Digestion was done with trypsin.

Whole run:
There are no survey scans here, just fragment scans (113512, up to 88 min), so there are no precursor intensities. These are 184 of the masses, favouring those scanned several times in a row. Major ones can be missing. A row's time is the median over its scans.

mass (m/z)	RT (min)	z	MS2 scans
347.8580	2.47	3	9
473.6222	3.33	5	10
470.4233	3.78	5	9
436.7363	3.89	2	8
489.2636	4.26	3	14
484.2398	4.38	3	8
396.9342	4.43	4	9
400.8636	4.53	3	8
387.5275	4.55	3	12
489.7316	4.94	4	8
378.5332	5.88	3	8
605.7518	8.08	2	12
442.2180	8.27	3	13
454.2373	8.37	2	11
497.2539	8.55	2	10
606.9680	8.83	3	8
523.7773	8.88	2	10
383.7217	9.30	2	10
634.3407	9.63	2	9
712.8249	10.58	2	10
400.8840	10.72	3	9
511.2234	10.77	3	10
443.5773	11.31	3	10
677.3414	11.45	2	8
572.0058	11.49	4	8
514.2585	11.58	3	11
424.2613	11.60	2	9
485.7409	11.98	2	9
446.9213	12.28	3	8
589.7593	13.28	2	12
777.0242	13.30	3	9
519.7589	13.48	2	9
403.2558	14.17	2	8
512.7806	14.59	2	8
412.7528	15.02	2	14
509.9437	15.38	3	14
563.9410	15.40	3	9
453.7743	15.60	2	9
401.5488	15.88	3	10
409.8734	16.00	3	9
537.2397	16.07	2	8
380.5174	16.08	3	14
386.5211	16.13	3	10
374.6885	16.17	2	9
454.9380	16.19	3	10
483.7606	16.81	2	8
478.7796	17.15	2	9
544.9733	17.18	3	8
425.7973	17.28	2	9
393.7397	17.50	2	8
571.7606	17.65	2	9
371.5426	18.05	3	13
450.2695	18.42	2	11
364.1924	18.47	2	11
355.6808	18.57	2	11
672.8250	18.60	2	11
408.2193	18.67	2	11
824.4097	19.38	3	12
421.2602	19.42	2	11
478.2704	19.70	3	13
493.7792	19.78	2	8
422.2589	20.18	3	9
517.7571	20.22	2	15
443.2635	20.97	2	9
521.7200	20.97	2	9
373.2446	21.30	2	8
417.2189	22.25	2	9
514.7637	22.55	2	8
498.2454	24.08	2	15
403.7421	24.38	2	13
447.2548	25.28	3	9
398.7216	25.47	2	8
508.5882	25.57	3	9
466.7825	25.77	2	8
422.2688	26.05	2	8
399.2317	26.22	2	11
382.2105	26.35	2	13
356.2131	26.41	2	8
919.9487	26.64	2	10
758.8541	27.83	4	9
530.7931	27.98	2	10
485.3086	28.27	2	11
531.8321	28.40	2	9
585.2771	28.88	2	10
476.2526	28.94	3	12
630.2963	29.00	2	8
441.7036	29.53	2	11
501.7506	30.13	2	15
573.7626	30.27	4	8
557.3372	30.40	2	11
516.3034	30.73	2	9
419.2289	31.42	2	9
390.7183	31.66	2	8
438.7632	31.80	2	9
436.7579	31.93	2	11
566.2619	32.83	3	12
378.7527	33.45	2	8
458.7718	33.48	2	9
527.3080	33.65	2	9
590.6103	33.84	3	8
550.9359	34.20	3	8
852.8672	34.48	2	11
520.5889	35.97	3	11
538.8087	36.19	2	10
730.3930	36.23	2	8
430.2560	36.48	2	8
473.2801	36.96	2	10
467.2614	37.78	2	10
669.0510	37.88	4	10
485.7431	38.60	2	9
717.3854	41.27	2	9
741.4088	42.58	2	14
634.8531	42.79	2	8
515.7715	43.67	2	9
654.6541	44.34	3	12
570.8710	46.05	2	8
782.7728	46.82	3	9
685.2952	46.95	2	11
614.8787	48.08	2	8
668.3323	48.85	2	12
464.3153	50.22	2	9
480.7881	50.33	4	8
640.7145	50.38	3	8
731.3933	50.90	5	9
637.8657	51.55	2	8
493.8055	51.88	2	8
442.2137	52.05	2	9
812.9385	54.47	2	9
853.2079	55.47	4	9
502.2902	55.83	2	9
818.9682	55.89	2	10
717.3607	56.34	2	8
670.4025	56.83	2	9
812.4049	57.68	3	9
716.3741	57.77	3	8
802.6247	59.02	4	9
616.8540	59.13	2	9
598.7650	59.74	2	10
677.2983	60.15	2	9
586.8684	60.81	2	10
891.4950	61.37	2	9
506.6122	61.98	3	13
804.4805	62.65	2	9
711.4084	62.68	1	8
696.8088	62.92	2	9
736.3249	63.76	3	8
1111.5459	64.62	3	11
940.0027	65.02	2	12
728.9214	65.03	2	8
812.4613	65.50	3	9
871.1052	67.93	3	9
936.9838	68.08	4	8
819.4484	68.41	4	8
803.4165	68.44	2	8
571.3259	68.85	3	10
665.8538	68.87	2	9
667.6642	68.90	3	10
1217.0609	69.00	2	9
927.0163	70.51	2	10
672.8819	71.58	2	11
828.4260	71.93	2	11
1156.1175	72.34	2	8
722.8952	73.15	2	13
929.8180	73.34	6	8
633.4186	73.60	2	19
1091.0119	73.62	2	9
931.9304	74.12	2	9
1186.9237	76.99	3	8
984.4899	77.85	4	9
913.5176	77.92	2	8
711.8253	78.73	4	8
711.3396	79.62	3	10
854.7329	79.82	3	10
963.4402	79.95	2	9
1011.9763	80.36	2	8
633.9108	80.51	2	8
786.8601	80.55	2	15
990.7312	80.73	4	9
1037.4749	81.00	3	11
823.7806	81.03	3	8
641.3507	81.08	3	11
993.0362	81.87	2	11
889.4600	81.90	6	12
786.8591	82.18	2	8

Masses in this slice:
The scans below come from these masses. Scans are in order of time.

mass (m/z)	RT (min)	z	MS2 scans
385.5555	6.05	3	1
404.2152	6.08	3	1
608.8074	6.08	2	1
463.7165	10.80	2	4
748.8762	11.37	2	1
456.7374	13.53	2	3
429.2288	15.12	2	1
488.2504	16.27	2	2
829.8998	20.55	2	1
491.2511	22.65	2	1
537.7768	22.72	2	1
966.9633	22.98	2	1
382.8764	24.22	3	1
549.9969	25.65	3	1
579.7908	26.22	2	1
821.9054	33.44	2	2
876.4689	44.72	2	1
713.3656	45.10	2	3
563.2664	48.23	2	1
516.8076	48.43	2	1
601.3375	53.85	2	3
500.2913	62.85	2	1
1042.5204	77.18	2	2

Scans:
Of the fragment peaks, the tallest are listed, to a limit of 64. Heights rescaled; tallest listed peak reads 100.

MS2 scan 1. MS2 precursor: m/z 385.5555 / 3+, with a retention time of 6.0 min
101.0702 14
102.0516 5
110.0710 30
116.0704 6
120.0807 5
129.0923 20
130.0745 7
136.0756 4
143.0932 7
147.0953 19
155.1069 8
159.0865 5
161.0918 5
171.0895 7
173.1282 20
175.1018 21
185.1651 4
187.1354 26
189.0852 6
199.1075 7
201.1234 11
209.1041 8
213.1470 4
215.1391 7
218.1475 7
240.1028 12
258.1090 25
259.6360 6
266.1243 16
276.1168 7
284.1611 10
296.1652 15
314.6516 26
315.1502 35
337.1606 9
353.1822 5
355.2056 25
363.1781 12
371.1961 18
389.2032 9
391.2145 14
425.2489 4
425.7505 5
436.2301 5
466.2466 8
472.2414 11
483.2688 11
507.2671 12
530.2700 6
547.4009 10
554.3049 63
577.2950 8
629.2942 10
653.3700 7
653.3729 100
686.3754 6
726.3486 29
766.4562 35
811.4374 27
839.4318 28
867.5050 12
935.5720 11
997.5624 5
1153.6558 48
Fragment ions: 218.1475 -> y2, 355.2056 -> y3, 483.2688 -> y4, 554.3049 -> y5, 653.3729 -> y6, 766.4562 -> y7, 867.5050 -> y8, 201.1234 -> b2, 389.2032 -> b4, 425.2489 -> y8-H2O²⁺, 371.1961 -> b4-H2O, 173.1282 -> a2, 258.1090 -> internal SST-H2O, 276.1168 -> internal SST, 337.1606 -> internal AQH, 436.2301 -> internal VAQH, 101.0702 -> imm. Q, 110.0710 -> imm. H
Leading candidate: ISSTIVAQHAK - 99%

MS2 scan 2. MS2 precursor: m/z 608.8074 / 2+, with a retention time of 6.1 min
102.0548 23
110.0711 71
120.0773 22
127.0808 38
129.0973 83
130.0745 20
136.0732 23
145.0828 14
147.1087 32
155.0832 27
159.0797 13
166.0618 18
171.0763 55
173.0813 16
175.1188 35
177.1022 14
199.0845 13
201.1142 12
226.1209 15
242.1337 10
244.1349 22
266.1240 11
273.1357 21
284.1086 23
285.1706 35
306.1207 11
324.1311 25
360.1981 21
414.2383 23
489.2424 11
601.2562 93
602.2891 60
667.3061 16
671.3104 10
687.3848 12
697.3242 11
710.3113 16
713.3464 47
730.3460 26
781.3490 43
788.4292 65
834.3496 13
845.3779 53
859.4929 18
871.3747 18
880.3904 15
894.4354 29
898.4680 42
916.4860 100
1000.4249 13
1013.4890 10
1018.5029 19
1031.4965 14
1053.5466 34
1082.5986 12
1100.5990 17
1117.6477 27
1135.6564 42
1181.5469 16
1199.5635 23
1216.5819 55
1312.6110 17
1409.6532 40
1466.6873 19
Fragment ions: 175.1188 -> y1, 360.1981 -> y3, 687.3848 -> y6, 788.4292 -> y7, 916.4860 -> y8, 1053.5466 -> y9, 898.4680 -> y8-H2O, 273.1357 -> a2, 110.0711 -> imm. H, 136.0732 -> imm. Y
Leading candidate: YHQTVLDNAR - 95%

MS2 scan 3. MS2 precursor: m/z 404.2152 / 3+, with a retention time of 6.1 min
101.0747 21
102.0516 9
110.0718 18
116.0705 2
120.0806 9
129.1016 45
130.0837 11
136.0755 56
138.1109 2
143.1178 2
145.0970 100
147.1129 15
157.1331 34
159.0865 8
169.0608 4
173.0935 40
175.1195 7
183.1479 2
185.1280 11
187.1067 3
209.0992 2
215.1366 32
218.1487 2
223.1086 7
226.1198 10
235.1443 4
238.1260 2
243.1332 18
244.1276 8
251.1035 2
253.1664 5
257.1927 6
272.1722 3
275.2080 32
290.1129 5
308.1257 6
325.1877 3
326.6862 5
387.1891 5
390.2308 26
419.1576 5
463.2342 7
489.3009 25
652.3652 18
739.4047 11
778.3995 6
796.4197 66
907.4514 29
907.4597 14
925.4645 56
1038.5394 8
Fragment ions: 147.1129 -> y1, 275.2080 -> y2, 390.2308 -> y3, 489.3009 -> y4, 652.3652 -> y5, 326.6862 -> y5²⁺, 739.4047 -> y6, 796.4197 -> y7, 925.4645 -> y8, 463.2342 -> y8²⁺, 1038.5394 -> y9, 173.0935 -> b2, 129.1016 -> y1-H2O, 130.0837 -> y1-NH3, 187.1067 -> y3-NH3²⁺, 778.3995 -> y7-H2O, 907.4514 -> y8-H2O, 145.0970 -> a2, 157.1331 -> internal AI-CO, 185.1280 -> internal AI, 215.1366 -> internal IE-CO, 223.1086 -> internal SY-CO, 243.1332 -> internal IE, 244.1276 -> internal DK, 251.1035 -> internal SY, 290.1129 -> internal GSY-H2O, 308.1257 -> internal GSY, 387.1891 -> internal IEGS, 136.0755 -> imm. Y
Leading candidate: TAIEGSYVDKK - 99%

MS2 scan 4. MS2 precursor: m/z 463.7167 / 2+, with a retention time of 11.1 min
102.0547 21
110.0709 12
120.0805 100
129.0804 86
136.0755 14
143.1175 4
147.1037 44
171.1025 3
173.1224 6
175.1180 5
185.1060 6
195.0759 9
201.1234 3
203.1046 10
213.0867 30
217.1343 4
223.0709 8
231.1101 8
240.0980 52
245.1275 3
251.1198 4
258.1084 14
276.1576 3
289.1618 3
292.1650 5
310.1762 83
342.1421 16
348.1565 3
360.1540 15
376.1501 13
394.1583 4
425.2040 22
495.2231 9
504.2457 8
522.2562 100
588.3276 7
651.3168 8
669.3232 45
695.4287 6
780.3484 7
Fragment ions: 310.1762 -> y2, 425.2040 -> y3, 522.2562 -> y4, 669.3232 -> y5, 258.1084 -> b2, 292.1650 -> y2-H2O, 504.2457 -> y4-H2O, 651.3168 -> y5-H2O, 240.0980 -> b2-H2O, 102.0547 -> a1, 213.0867 -> internal PD, 217.1343 -> internal FP-CO, 245.1275 -> internal FP, 360.1540 -> internal FPD, 376.1501 -> internal PDY, 120.0805 -> imm. F, 136.0755 -> imm. Y
Leading candidate: EQFPDYK - 95%

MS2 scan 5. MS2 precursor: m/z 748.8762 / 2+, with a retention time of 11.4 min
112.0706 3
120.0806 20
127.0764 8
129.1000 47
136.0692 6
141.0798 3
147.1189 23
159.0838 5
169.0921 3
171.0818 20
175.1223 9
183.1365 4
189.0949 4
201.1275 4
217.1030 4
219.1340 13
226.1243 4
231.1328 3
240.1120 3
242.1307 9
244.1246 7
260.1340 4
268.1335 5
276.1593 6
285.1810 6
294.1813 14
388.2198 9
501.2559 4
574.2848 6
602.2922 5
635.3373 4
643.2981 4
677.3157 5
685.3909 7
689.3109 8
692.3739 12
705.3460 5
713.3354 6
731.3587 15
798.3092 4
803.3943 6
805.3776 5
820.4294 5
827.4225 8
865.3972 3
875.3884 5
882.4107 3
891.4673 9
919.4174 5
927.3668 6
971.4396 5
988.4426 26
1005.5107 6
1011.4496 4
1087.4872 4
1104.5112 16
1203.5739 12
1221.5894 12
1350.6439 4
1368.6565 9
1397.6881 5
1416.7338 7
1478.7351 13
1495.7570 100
Fragment ions: 294.1813 -> y2, 692.3739 -> y7, 820.4294 -> y8, 891.4673 -> y9, 1005.5107 -> y10, 1221.5894 -> y12, 1368.6565 -> y13, 805.3776 -> b7, 919.4174 -> b9, 1104.5112 -> b11, 1203.5739 -> b12, 602.2922 -> b12²⁺, 1350.6439 -> b13, 803.3943 -> y8-NH3, 1087.4872 -> b11-NH3, 120.0806 -> imm. F
Leading candidate: KFDTNAQGGANVFK - 99%

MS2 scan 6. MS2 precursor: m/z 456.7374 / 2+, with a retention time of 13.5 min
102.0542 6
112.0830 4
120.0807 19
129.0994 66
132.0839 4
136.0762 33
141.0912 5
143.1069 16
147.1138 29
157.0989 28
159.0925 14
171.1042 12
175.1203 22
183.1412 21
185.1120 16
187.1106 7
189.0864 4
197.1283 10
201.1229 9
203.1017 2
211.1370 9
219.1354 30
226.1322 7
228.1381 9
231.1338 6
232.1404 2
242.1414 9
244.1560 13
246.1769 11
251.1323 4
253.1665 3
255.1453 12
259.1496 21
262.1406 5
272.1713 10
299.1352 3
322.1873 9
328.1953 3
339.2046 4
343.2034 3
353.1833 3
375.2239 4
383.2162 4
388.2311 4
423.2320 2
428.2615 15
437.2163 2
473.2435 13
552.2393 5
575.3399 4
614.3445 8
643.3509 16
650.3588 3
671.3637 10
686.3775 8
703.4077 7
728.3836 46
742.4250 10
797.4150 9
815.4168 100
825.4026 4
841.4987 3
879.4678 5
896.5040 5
Fragment ions: 175.1203 -> y1, 272.1713 -> y2, 428.2615 -> y4, 614.3445 -> y5, 671.3637 -> y6, 728.3836 -> y7, 815.4168 -> y8, 299.1352 -> b4, 255.1453 -> y2-NH3, 157.0989 -> a2, 159.0925 -> imm. W
Leading candidate: PSGGWGVPR - 99%

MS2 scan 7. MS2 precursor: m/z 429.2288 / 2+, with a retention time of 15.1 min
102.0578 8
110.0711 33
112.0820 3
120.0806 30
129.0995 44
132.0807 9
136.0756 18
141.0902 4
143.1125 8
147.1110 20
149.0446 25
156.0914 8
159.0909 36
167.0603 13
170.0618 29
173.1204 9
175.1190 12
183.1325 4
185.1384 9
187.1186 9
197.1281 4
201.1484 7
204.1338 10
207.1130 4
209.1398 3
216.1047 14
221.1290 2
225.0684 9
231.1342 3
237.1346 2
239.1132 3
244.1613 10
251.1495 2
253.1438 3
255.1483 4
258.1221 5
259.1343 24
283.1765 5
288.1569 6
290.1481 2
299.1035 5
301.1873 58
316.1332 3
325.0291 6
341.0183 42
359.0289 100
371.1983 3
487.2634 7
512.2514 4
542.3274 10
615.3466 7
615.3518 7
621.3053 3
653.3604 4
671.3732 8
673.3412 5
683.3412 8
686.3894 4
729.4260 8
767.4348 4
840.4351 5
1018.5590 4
Fragment ions: 147.1110 -> y1, 204.1338 -> y2, 301.1873 -> y3, 542.3274 -> y6, 671.3732 -> y7, 316.1332 -> b2, 283.1765 -> y3-H2O, 653.3604 -> y7-H2O, 159.0909 -> imm. W
Leading candidate: WEAGIPGK - 85%; something else - 15%

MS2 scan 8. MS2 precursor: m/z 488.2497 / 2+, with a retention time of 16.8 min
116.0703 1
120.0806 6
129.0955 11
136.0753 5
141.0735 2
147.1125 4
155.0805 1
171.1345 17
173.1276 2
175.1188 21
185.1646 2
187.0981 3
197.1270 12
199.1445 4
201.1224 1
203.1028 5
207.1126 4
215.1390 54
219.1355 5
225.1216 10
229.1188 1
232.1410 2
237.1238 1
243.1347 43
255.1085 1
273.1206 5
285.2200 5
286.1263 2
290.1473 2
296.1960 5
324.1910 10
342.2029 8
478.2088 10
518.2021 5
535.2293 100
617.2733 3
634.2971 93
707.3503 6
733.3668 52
Fragment ions: 175.1188 -> y1, 290.1473 -> y2, 478.2088 -> y4, 535.2293 -> y5, 634.2971 -> y6, 733.3668 -> y7, 243.1347 -> b2, 342.2029 -> b3, 273.1206 -> y2-NH3, 518.2021 -> y5-NH3, 617.2733 -> y6-NH3, 225.1216 -> b2-H2O, 324.1910 -> b3-H2O, 215.1390 -> a2, 199.1445 -> internal VV
Leading candidate: ELVVGGMDR - 99%

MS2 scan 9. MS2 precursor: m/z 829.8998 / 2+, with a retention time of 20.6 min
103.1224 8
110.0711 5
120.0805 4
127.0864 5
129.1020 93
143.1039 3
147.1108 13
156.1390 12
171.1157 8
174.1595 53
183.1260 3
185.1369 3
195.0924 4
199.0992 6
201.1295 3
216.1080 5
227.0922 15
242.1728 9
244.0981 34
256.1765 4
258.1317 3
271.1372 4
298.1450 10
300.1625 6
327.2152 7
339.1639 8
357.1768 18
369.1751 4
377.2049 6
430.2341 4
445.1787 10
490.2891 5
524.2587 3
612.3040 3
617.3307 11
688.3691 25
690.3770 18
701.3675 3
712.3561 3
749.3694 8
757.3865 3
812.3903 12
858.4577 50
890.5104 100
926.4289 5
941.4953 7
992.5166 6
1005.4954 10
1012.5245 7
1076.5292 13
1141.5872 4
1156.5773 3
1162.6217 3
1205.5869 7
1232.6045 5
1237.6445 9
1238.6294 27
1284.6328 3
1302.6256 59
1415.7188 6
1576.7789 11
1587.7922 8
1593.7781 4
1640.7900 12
Fragment ions: 147.1108 -> y1, 377.2049 -> y3, 490.2891 -> y4, 690.3770 -> y6, 858.4577 -> y8, 1005.4954 -> y9, 1076.5292 -> y10, 1205.5869 -> y11, 1302.6256 -> y12, 1415.7188 -> y13, 357.1768 -> b3, 129.1020 -> y1-H2O, 941.4953 -> y9-CH4SO, 1238.6294 -> y12-CH4SO, 1284.6328 -> y12-H2O, 339.1639 -> b3-H2O, 369.1751 -> internal PAAE, 445.1787 -> internal PEAM[Oxidation]
Leading candidate: QDLPEAM[Oxidation]PAAEITEK - 99%

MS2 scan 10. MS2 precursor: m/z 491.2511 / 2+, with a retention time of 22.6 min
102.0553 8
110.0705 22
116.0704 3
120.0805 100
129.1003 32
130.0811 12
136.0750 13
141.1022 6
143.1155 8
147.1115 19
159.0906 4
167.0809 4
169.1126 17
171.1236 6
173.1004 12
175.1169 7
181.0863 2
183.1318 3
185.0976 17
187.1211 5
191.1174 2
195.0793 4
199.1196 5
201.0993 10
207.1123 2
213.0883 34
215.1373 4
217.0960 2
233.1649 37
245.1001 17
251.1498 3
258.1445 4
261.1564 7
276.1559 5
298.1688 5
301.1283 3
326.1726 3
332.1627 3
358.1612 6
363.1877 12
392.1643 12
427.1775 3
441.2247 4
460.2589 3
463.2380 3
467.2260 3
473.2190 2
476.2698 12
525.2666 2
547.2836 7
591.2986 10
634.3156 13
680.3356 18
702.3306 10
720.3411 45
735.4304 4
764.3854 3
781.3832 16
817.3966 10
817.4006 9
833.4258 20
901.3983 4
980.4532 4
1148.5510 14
Fragment ions: 147.1115 -> y1, 276.1559 -> y2, 363.1877 -> y3, 476.2698 -> y4, 591.2986 -> y5, 720.3411 -> y6, 833.4258 -> y7, 261.1564 -> b2, 258.1445 -> y2-H2O, 702.3306 -> y6-H2O, 233.1649 -> a2, 358.1612 -> internal LED, 102.0553 -> imm. E, 120.0805 -> imm. F
Leading candidate: FLEDLSEK picked at isotope +1 - 99%

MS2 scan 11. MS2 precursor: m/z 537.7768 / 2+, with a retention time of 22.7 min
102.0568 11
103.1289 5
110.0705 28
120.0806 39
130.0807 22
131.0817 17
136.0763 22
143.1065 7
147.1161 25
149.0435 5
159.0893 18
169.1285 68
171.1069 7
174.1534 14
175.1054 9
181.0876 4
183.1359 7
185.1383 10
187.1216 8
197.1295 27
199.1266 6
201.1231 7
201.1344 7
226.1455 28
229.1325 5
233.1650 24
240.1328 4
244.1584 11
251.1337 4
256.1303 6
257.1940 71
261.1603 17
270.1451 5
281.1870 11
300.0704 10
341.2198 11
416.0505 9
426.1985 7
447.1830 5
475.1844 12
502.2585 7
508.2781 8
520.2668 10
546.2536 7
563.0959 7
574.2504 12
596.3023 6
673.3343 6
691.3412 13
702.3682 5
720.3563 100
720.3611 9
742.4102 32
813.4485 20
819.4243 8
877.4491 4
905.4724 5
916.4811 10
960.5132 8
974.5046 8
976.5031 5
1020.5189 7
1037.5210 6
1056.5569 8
Fragment ions: 508.2781 -> y4, 720.3563 -> y6, 819.4243 -> y7, 916.4811 -> y8, 256.1303 -> b3, 131.0817 -> a2, 475.1844 -> internal PDDF, 574.2504 -> internal PDDFV, 120.0806 -> imm. F
Leading candidate: SAPVPDDFVK - 70%; something else - 30%

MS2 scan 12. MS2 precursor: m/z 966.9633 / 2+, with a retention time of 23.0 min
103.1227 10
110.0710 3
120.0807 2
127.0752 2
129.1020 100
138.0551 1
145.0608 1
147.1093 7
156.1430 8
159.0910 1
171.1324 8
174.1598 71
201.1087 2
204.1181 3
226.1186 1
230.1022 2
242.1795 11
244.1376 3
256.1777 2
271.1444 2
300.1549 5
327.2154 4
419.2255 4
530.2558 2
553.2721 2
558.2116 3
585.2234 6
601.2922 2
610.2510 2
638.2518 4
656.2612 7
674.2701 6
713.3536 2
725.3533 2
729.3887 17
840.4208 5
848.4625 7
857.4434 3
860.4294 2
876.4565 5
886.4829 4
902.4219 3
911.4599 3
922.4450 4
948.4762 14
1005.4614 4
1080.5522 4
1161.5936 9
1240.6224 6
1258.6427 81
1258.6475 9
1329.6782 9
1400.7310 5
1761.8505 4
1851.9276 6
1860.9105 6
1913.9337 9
Fragment ions: 419.2255 -> y4, 729.3887 -> y7, 876.4565 -> y8, 1161.5936 -> y11, 1258.6427 -> y12, 1329.6782 -> y13, 674.2701 -> b9, 129.1020 -> y1-H2O, 1240.6224 -> y12-H2O, 585.2234 -> b8-H2O, 656.2612 -> b9-H2O, 145.0608 -> a2, 120.0807 -> imm. F
Leading candidate: GN[Deamidated]GSSGAAAPPTSFPNVSQGK picked at isotope +1 - 90%

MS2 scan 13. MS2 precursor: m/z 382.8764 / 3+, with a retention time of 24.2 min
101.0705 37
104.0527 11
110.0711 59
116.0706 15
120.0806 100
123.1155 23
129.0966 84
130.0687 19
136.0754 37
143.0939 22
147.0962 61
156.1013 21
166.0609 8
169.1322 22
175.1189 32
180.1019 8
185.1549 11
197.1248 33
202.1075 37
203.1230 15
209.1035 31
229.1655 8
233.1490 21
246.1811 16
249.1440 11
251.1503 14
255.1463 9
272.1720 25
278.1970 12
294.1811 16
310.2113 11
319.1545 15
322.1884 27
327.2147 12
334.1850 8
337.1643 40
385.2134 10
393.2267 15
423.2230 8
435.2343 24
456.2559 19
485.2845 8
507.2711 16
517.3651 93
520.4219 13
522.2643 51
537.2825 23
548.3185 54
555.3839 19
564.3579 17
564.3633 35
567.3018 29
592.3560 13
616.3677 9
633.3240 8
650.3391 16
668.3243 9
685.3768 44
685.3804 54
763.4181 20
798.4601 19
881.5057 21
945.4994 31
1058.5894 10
Fragment ions: 175.1189 -> y1, 272.1720 -> y2, 435.2343 -> y3, 548.3185 -> y4, 685.3768 -> y5, 798.4601 -> y6, 945.4994 -> y7, 1058.5894 -> y8, 255.1463 -> y2-NH3, 104.0527 -> imm. M, 110.0711 -> imm. H, 136.0754 -> imm. Y
Leading candidate: SLM[Oxidation]LHLYPR picked at isotope +1 - 99%

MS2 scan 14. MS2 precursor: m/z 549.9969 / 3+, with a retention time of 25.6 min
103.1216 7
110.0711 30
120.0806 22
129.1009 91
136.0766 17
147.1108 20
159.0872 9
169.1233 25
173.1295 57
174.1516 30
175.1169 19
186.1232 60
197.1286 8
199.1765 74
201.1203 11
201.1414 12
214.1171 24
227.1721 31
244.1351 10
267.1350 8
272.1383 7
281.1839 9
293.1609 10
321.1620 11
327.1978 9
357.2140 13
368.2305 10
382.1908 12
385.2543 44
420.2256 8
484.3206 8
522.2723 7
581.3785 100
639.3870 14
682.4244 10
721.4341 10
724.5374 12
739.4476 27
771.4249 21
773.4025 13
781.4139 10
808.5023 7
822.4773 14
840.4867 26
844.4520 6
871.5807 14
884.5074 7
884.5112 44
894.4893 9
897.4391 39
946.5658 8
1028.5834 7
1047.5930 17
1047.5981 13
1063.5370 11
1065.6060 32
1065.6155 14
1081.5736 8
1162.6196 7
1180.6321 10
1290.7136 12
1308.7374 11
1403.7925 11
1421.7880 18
Fragment ions: 175.1169 -> y1, 385.2543 -> y3, 484.3206 -> y4, 581.3785 -> y5, 682.4244 -> y6, 739.4476 -> y7, 840.4867 -> y8, 1065.6060 -> y10, 1180.6321 -> y11, 1308.7374 -> y12, 1421.7880 -> y13, 227.1721 -> b2, 808.5023 -> b7, 368.2305 -> y3-NH3, 721.4341 -> y7-H2O, 822.4773 -> y8-H2O, 1047.5930 -> y10-H2O, 1162.6196 -> y11-H2O, 1290.7136 -> y12-H2O, 1403.7925 -> y13-H2O, 357.2140 -> internal IKD
Leading candidate: IIIKDPQTGTPVPIR - 50%; IIIKDPQTGTPVPLR - 50%
The sequence fits with Ile and with Leu.

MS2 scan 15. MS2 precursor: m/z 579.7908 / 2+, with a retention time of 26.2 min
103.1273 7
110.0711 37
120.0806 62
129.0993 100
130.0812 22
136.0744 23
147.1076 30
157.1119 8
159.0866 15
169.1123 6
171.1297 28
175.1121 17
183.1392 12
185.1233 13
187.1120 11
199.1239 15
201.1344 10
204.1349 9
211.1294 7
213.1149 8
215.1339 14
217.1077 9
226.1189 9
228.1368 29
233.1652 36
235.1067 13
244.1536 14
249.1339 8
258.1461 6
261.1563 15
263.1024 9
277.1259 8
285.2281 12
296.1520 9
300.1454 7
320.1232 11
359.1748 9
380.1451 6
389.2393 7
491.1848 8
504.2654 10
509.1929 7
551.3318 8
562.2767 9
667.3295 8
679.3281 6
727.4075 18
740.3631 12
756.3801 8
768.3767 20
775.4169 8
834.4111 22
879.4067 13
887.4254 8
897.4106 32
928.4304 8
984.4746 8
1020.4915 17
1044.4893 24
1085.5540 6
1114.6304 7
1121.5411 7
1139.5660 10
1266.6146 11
Fragment ions: 389.2393 -> y3, 504.2654 -> y4, 667.3295 -> y5, 768.3767 -> y6, 897.4106 -> y7, 1044.4893 -> y8, 261.1563 -> b2, 258.1461 -> y2-H2O, 879.4067 -> y7-H2O, 233.1652 -> a2, 380.1451 -> internal TYD, 120.0806 -> imm. F, 136.0744 -> imm. Y
Leading candidate: IFETYDIEK picked at isotope +1 - 99%

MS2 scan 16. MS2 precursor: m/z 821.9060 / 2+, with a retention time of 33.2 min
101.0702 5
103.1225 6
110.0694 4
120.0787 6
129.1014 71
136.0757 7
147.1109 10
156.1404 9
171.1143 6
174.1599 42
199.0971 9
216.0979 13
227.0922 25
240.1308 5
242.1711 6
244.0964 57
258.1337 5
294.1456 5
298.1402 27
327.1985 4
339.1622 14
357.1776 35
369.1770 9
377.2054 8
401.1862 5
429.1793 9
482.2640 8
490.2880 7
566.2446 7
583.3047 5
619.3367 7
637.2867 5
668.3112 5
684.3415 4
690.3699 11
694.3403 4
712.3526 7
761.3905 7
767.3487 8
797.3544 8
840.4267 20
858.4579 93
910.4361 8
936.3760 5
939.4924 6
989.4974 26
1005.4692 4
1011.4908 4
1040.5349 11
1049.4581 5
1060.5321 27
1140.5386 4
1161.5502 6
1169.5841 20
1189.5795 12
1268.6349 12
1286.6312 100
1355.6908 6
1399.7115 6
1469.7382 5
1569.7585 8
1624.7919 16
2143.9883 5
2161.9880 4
Against scan 9, the neutral mass is about 15.99 Da lighter. The peaks in common include scan 9's b3, y1, y3, y4, y6 and y8. Shifted by that mass: that scan's y9 to 989.4974, y10 to 1060.5321, y11 to 1189.5795, y12 to 1286.6312, y13 to 1399.7115.
Fragment ions: 147.1109 -> y1, 377.2054 -> y3, 490.2880 -> y4, 619.3367 -> y5, 690.3699 -> y6, 761.3905 -> y7, 858.4579 -> y8, 989.4974 -> y9, 1060.5321 -> y10, 1189.5795 -> y11, 1286.6312 -> y12, 1399.7115 -> y13, 244.0964 -> b2, 357.1776 -> b3, 129.1014 -> y1-H2O, 1268.6349 -> y12-H2O, 339.1622 -> b3-H2O, 566.2446 -> b5-NH3, 637.2867 -> b6-NH3, 767.3487 -> b7-H2O, 101.0702 -> a1, 216.0979 -> a2, 298.1402 -> internal PEA, 369.1770 -> internal PAAE, 429.1793 -> internal PEAM, 482.2640 -> internal PAAEI
Leading candidate: QDLPEAMPAAEITEK - 99%

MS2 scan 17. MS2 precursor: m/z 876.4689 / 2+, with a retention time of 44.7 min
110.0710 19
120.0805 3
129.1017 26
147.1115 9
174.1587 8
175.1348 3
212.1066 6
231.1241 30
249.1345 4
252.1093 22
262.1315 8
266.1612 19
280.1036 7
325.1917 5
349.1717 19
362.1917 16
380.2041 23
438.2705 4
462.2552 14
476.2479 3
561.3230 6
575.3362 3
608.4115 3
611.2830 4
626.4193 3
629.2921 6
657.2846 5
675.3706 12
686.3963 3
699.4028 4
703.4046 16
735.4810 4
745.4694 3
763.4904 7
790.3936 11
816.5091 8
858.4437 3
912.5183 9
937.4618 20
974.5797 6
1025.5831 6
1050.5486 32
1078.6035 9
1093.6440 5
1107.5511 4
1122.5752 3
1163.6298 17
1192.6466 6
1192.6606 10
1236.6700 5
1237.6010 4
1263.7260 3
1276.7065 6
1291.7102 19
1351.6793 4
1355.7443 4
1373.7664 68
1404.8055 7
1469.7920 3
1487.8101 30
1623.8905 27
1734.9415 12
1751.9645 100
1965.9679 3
Fragment ions: 147.1115 -> y1, 575.3362 -> y5, 1122.5752 -> y10, 1237.6010 -> y11, 129.1017 -> y1-H2O, 120.0805 -> imm. F
Leading candidate: KTAVIDGVFDEVSLEK picked at isotope +2 - 55%; something else - 45%

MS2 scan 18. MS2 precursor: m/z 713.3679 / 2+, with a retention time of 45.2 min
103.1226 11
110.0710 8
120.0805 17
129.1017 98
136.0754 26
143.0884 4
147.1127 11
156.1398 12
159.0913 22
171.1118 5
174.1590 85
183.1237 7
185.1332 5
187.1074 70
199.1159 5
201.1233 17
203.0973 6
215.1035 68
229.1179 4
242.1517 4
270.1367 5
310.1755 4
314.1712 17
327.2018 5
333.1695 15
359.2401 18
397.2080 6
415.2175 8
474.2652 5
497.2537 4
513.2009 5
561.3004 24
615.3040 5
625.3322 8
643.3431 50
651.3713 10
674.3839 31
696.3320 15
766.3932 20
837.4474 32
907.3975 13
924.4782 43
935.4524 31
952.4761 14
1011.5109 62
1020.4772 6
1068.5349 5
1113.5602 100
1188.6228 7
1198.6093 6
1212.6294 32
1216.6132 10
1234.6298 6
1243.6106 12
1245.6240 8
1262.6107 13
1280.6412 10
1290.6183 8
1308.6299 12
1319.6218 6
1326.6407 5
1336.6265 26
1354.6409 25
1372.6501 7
Fragment ions: 359.2401 -> y3, 474.2652 -> y4, 561.3004 -> y5, 674.3839 -> y6, 837.4474 -> y7, 924.4782 -> y8, 1011.5109 -> y9, 215.1035 -> b2, 314.1712 -> b3, 415.2175 -> b4, 497.2537 -> y9-H2O²⁺, 397.2080 -> b4-H2O, 187.1074 -> a2, 136.0754 -> imm. Y
Leading candidate: DVVTSSYISDALR - 99%

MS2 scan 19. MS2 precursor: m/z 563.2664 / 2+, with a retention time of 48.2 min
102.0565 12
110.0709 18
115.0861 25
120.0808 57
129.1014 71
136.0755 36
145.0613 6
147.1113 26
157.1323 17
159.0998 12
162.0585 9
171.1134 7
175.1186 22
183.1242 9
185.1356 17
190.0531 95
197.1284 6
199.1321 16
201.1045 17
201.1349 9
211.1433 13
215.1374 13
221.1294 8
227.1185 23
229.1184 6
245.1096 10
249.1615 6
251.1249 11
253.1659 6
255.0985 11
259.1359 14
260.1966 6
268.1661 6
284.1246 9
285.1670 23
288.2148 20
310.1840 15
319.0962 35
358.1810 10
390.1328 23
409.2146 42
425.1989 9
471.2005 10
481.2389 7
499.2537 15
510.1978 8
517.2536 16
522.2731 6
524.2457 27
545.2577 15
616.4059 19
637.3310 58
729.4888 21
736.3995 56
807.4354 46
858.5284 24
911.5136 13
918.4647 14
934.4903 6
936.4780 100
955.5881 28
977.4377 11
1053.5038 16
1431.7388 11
Fragment ions: 175.1186 -> y1, 409.2146 -> y3, 524.2457 -> y4, 637.3310 -> y5, 736.3995 -> y6, 807.4354 -> y7, 936.4780 -> y8, 190.0531 -> b1, 319.0962 -> b2, 390.1328 -> b3, 918.4647 -> y8-H2O, 255.0985 -> b2-CH4SO, 162.0585 -> a1, 229.1184 -> internal LD, 102.0565 -> imm. E, 120.0808 -> imm. F
Leading candidate: [Acetyl]-M[Oxidation]EAVLDFSR - 99%
Probably co-isolated: LGPEITLAALK (2+, m/z 563.35): 147.1113 -> y1, 171.1134 -> b2, 260.1966 -> y2, 268.1661 -> b3, 616.4059 -> y6, 729.4888 -> y7, 858.5284 -> y8, 955.5881 -> y9

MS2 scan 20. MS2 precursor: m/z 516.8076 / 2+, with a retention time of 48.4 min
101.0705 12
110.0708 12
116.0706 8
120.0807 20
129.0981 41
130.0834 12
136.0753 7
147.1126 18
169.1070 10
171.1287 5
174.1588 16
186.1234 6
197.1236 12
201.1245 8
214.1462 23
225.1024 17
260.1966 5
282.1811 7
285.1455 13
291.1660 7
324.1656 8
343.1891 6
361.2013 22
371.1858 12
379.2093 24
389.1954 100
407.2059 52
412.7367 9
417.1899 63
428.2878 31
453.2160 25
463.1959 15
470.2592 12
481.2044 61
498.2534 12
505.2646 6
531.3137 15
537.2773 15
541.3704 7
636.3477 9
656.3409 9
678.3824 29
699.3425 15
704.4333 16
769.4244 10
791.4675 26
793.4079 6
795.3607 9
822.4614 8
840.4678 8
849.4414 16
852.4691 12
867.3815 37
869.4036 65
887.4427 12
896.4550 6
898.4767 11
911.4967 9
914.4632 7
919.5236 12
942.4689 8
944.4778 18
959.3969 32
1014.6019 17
Fragment ions: 147.1126 -> y1, 260.1966 -> y2, 428.2878 -> y4, 541.3704 -> y5, 704.4333 -> y6, 919.5236 -> y8, 201.1245 -> b2, 101.0705 -> imm. Q, 136.0753 -> imm. Y
Leading candidate: LSQYLPALK - 90%

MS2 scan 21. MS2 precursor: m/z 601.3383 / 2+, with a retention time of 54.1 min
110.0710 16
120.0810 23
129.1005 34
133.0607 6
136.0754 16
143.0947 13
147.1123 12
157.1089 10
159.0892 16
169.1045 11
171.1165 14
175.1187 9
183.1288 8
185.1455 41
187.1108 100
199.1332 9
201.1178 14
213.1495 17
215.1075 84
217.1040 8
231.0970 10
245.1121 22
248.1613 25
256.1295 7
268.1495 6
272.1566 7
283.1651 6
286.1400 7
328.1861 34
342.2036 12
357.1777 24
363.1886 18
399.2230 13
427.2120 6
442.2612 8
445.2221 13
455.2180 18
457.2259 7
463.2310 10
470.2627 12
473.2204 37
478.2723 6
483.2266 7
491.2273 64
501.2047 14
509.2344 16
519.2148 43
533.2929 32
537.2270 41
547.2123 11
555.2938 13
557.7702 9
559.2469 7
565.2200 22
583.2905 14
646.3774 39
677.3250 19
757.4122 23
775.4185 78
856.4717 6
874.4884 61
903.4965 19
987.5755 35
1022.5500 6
Fragment ions: 147.1123 -> y1, 248.1613 -> y2, 363.1886 -> y3, 533.2929 -> y5, 646.3774 -> y6, 775.4185 -> y7, 874.4884 -> y8, 987.5755 -> y9, 328.1861 -> b3, 757.4122 -> y7-H2O, 856.4717 -> y8-H2O, 187.1108 -> a2, 286.1400 -> internal GLD, 342.2036 -> internal LVE, 399.2230 -> internal VELG
Leading candidate: DVLVELGLDTK - 99%

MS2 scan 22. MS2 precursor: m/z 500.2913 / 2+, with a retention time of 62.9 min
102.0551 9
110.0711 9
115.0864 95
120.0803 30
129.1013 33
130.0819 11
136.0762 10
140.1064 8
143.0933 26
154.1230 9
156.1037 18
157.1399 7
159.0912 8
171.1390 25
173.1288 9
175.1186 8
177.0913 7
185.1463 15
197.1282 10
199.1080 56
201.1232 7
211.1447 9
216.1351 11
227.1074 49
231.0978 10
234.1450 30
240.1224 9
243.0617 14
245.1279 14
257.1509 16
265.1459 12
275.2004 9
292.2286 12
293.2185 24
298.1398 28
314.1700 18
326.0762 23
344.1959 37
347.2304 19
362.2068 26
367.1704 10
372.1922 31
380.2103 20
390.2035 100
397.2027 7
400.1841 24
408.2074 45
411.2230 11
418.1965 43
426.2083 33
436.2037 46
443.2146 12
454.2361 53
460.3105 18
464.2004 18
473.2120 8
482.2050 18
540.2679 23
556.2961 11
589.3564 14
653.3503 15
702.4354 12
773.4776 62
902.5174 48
Fragment ions: 234.1450 -> y2, 347.2304 -> y3, 460.3105 -> y4, 589.3564 -> y5, 702.4354 -> y6, 773.4776 -> y7, 902.5174 -> y8, 298.1398 -> b3, 411.2230 -> b4, 540.2679 -> b5, 653.3503 -> b6, 129.1013 -> y1-H2O, 216.1351 -> y2-H2O, 199.1080 -> a2, 314.1700 -> internal EAL, 443.2146 -> internal EALE, 102.0551 -> imm. E
Leading candidate: PEALEILSK - 99%

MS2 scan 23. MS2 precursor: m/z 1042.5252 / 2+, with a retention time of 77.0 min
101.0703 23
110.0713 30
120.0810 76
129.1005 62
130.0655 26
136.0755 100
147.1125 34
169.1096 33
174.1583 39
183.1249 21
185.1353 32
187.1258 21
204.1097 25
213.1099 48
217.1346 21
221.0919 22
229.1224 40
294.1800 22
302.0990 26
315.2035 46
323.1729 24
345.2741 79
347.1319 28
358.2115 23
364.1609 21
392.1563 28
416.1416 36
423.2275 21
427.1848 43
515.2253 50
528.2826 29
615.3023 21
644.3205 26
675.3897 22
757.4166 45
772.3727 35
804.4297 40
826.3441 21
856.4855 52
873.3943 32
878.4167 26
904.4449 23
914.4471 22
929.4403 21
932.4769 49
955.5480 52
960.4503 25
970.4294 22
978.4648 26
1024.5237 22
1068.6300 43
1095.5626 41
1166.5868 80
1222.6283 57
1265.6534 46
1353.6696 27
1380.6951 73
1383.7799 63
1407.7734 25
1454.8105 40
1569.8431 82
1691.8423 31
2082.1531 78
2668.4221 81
Fragment ions: 147.1125 -> y1, 315.2035 -> y3, 644.3205 -> y6, 757.4166 -> y7, 856.4855 -> y8, 955.5480 -> y9, 1068.6300 -> y10, 1383.7799 -> y13, 1454.8105 -> y14, 1569.8431 -> y15, 302.0990 -> b3, 416.1416 -> b4, 427.1848 -> internal EEAP
Leading candidate: DGENVDASDLLVVLEEAPAK - 99%
Probably co-isolated: YGGNPDVDVAYQYLSFFK (2+, m/z 1042.00): 221.0919 -> b2, 294.1800 -> y2, 392.1563 -> b4, 528.2826 -> y4, 804.4297 -> y6, 1166.5868 -> y9, 1265.6534 -> y10, 1380.6951 -> y11, 1691.8423 -> y14

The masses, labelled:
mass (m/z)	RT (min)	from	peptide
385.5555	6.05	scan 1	ISSTIVAQHAK
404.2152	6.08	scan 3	TAIEGSYVDKK
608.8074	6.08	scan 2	YHQTVLDNAR
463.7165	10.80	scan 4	EQFPDYK
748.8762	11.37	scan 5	KFDTNAQGGANVFK
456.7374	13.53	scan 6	PSGGWGVPR
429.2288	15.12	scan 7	WEAGIPGK
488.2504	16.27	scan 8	ELVVGGMDR
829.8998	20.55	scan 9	QDLPEAM[Oxidation]PAAEITEK
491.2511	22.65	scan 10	FLEDLSEK picked at isotope +1
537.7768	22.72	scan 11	SAPVPDDFVK (uncertain)
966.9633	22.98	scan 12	GN[Deamidated]GSSGAAAPPTSFPNVSQGK picked at isotope +1
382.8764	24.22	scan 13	SLM[Oxidation]LHLYPR picked at isotope +1
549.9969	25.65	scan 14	IIIKDPQTGTPVPIR (I or L uncertain)
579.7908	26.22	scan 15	IFETYDIEK picked at isotope +1
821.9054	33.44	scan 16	QDLPEAMPAAEITEK
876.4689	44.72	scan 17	KTAVIDGVFDEVSLEK picked at isotope +2 (uncertain)
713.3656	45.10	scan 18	DVVTSSYISDALR
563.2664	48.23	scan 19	[Acetyl]-M[Oxidation]EAVLDFSR
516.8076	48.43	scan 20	LSQYLPALK
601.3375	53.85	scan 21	DVLVELGLDTK
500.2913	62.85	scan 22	PEALEILSK
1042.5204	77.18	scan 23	DGENVDASDLLVVLEEAPAK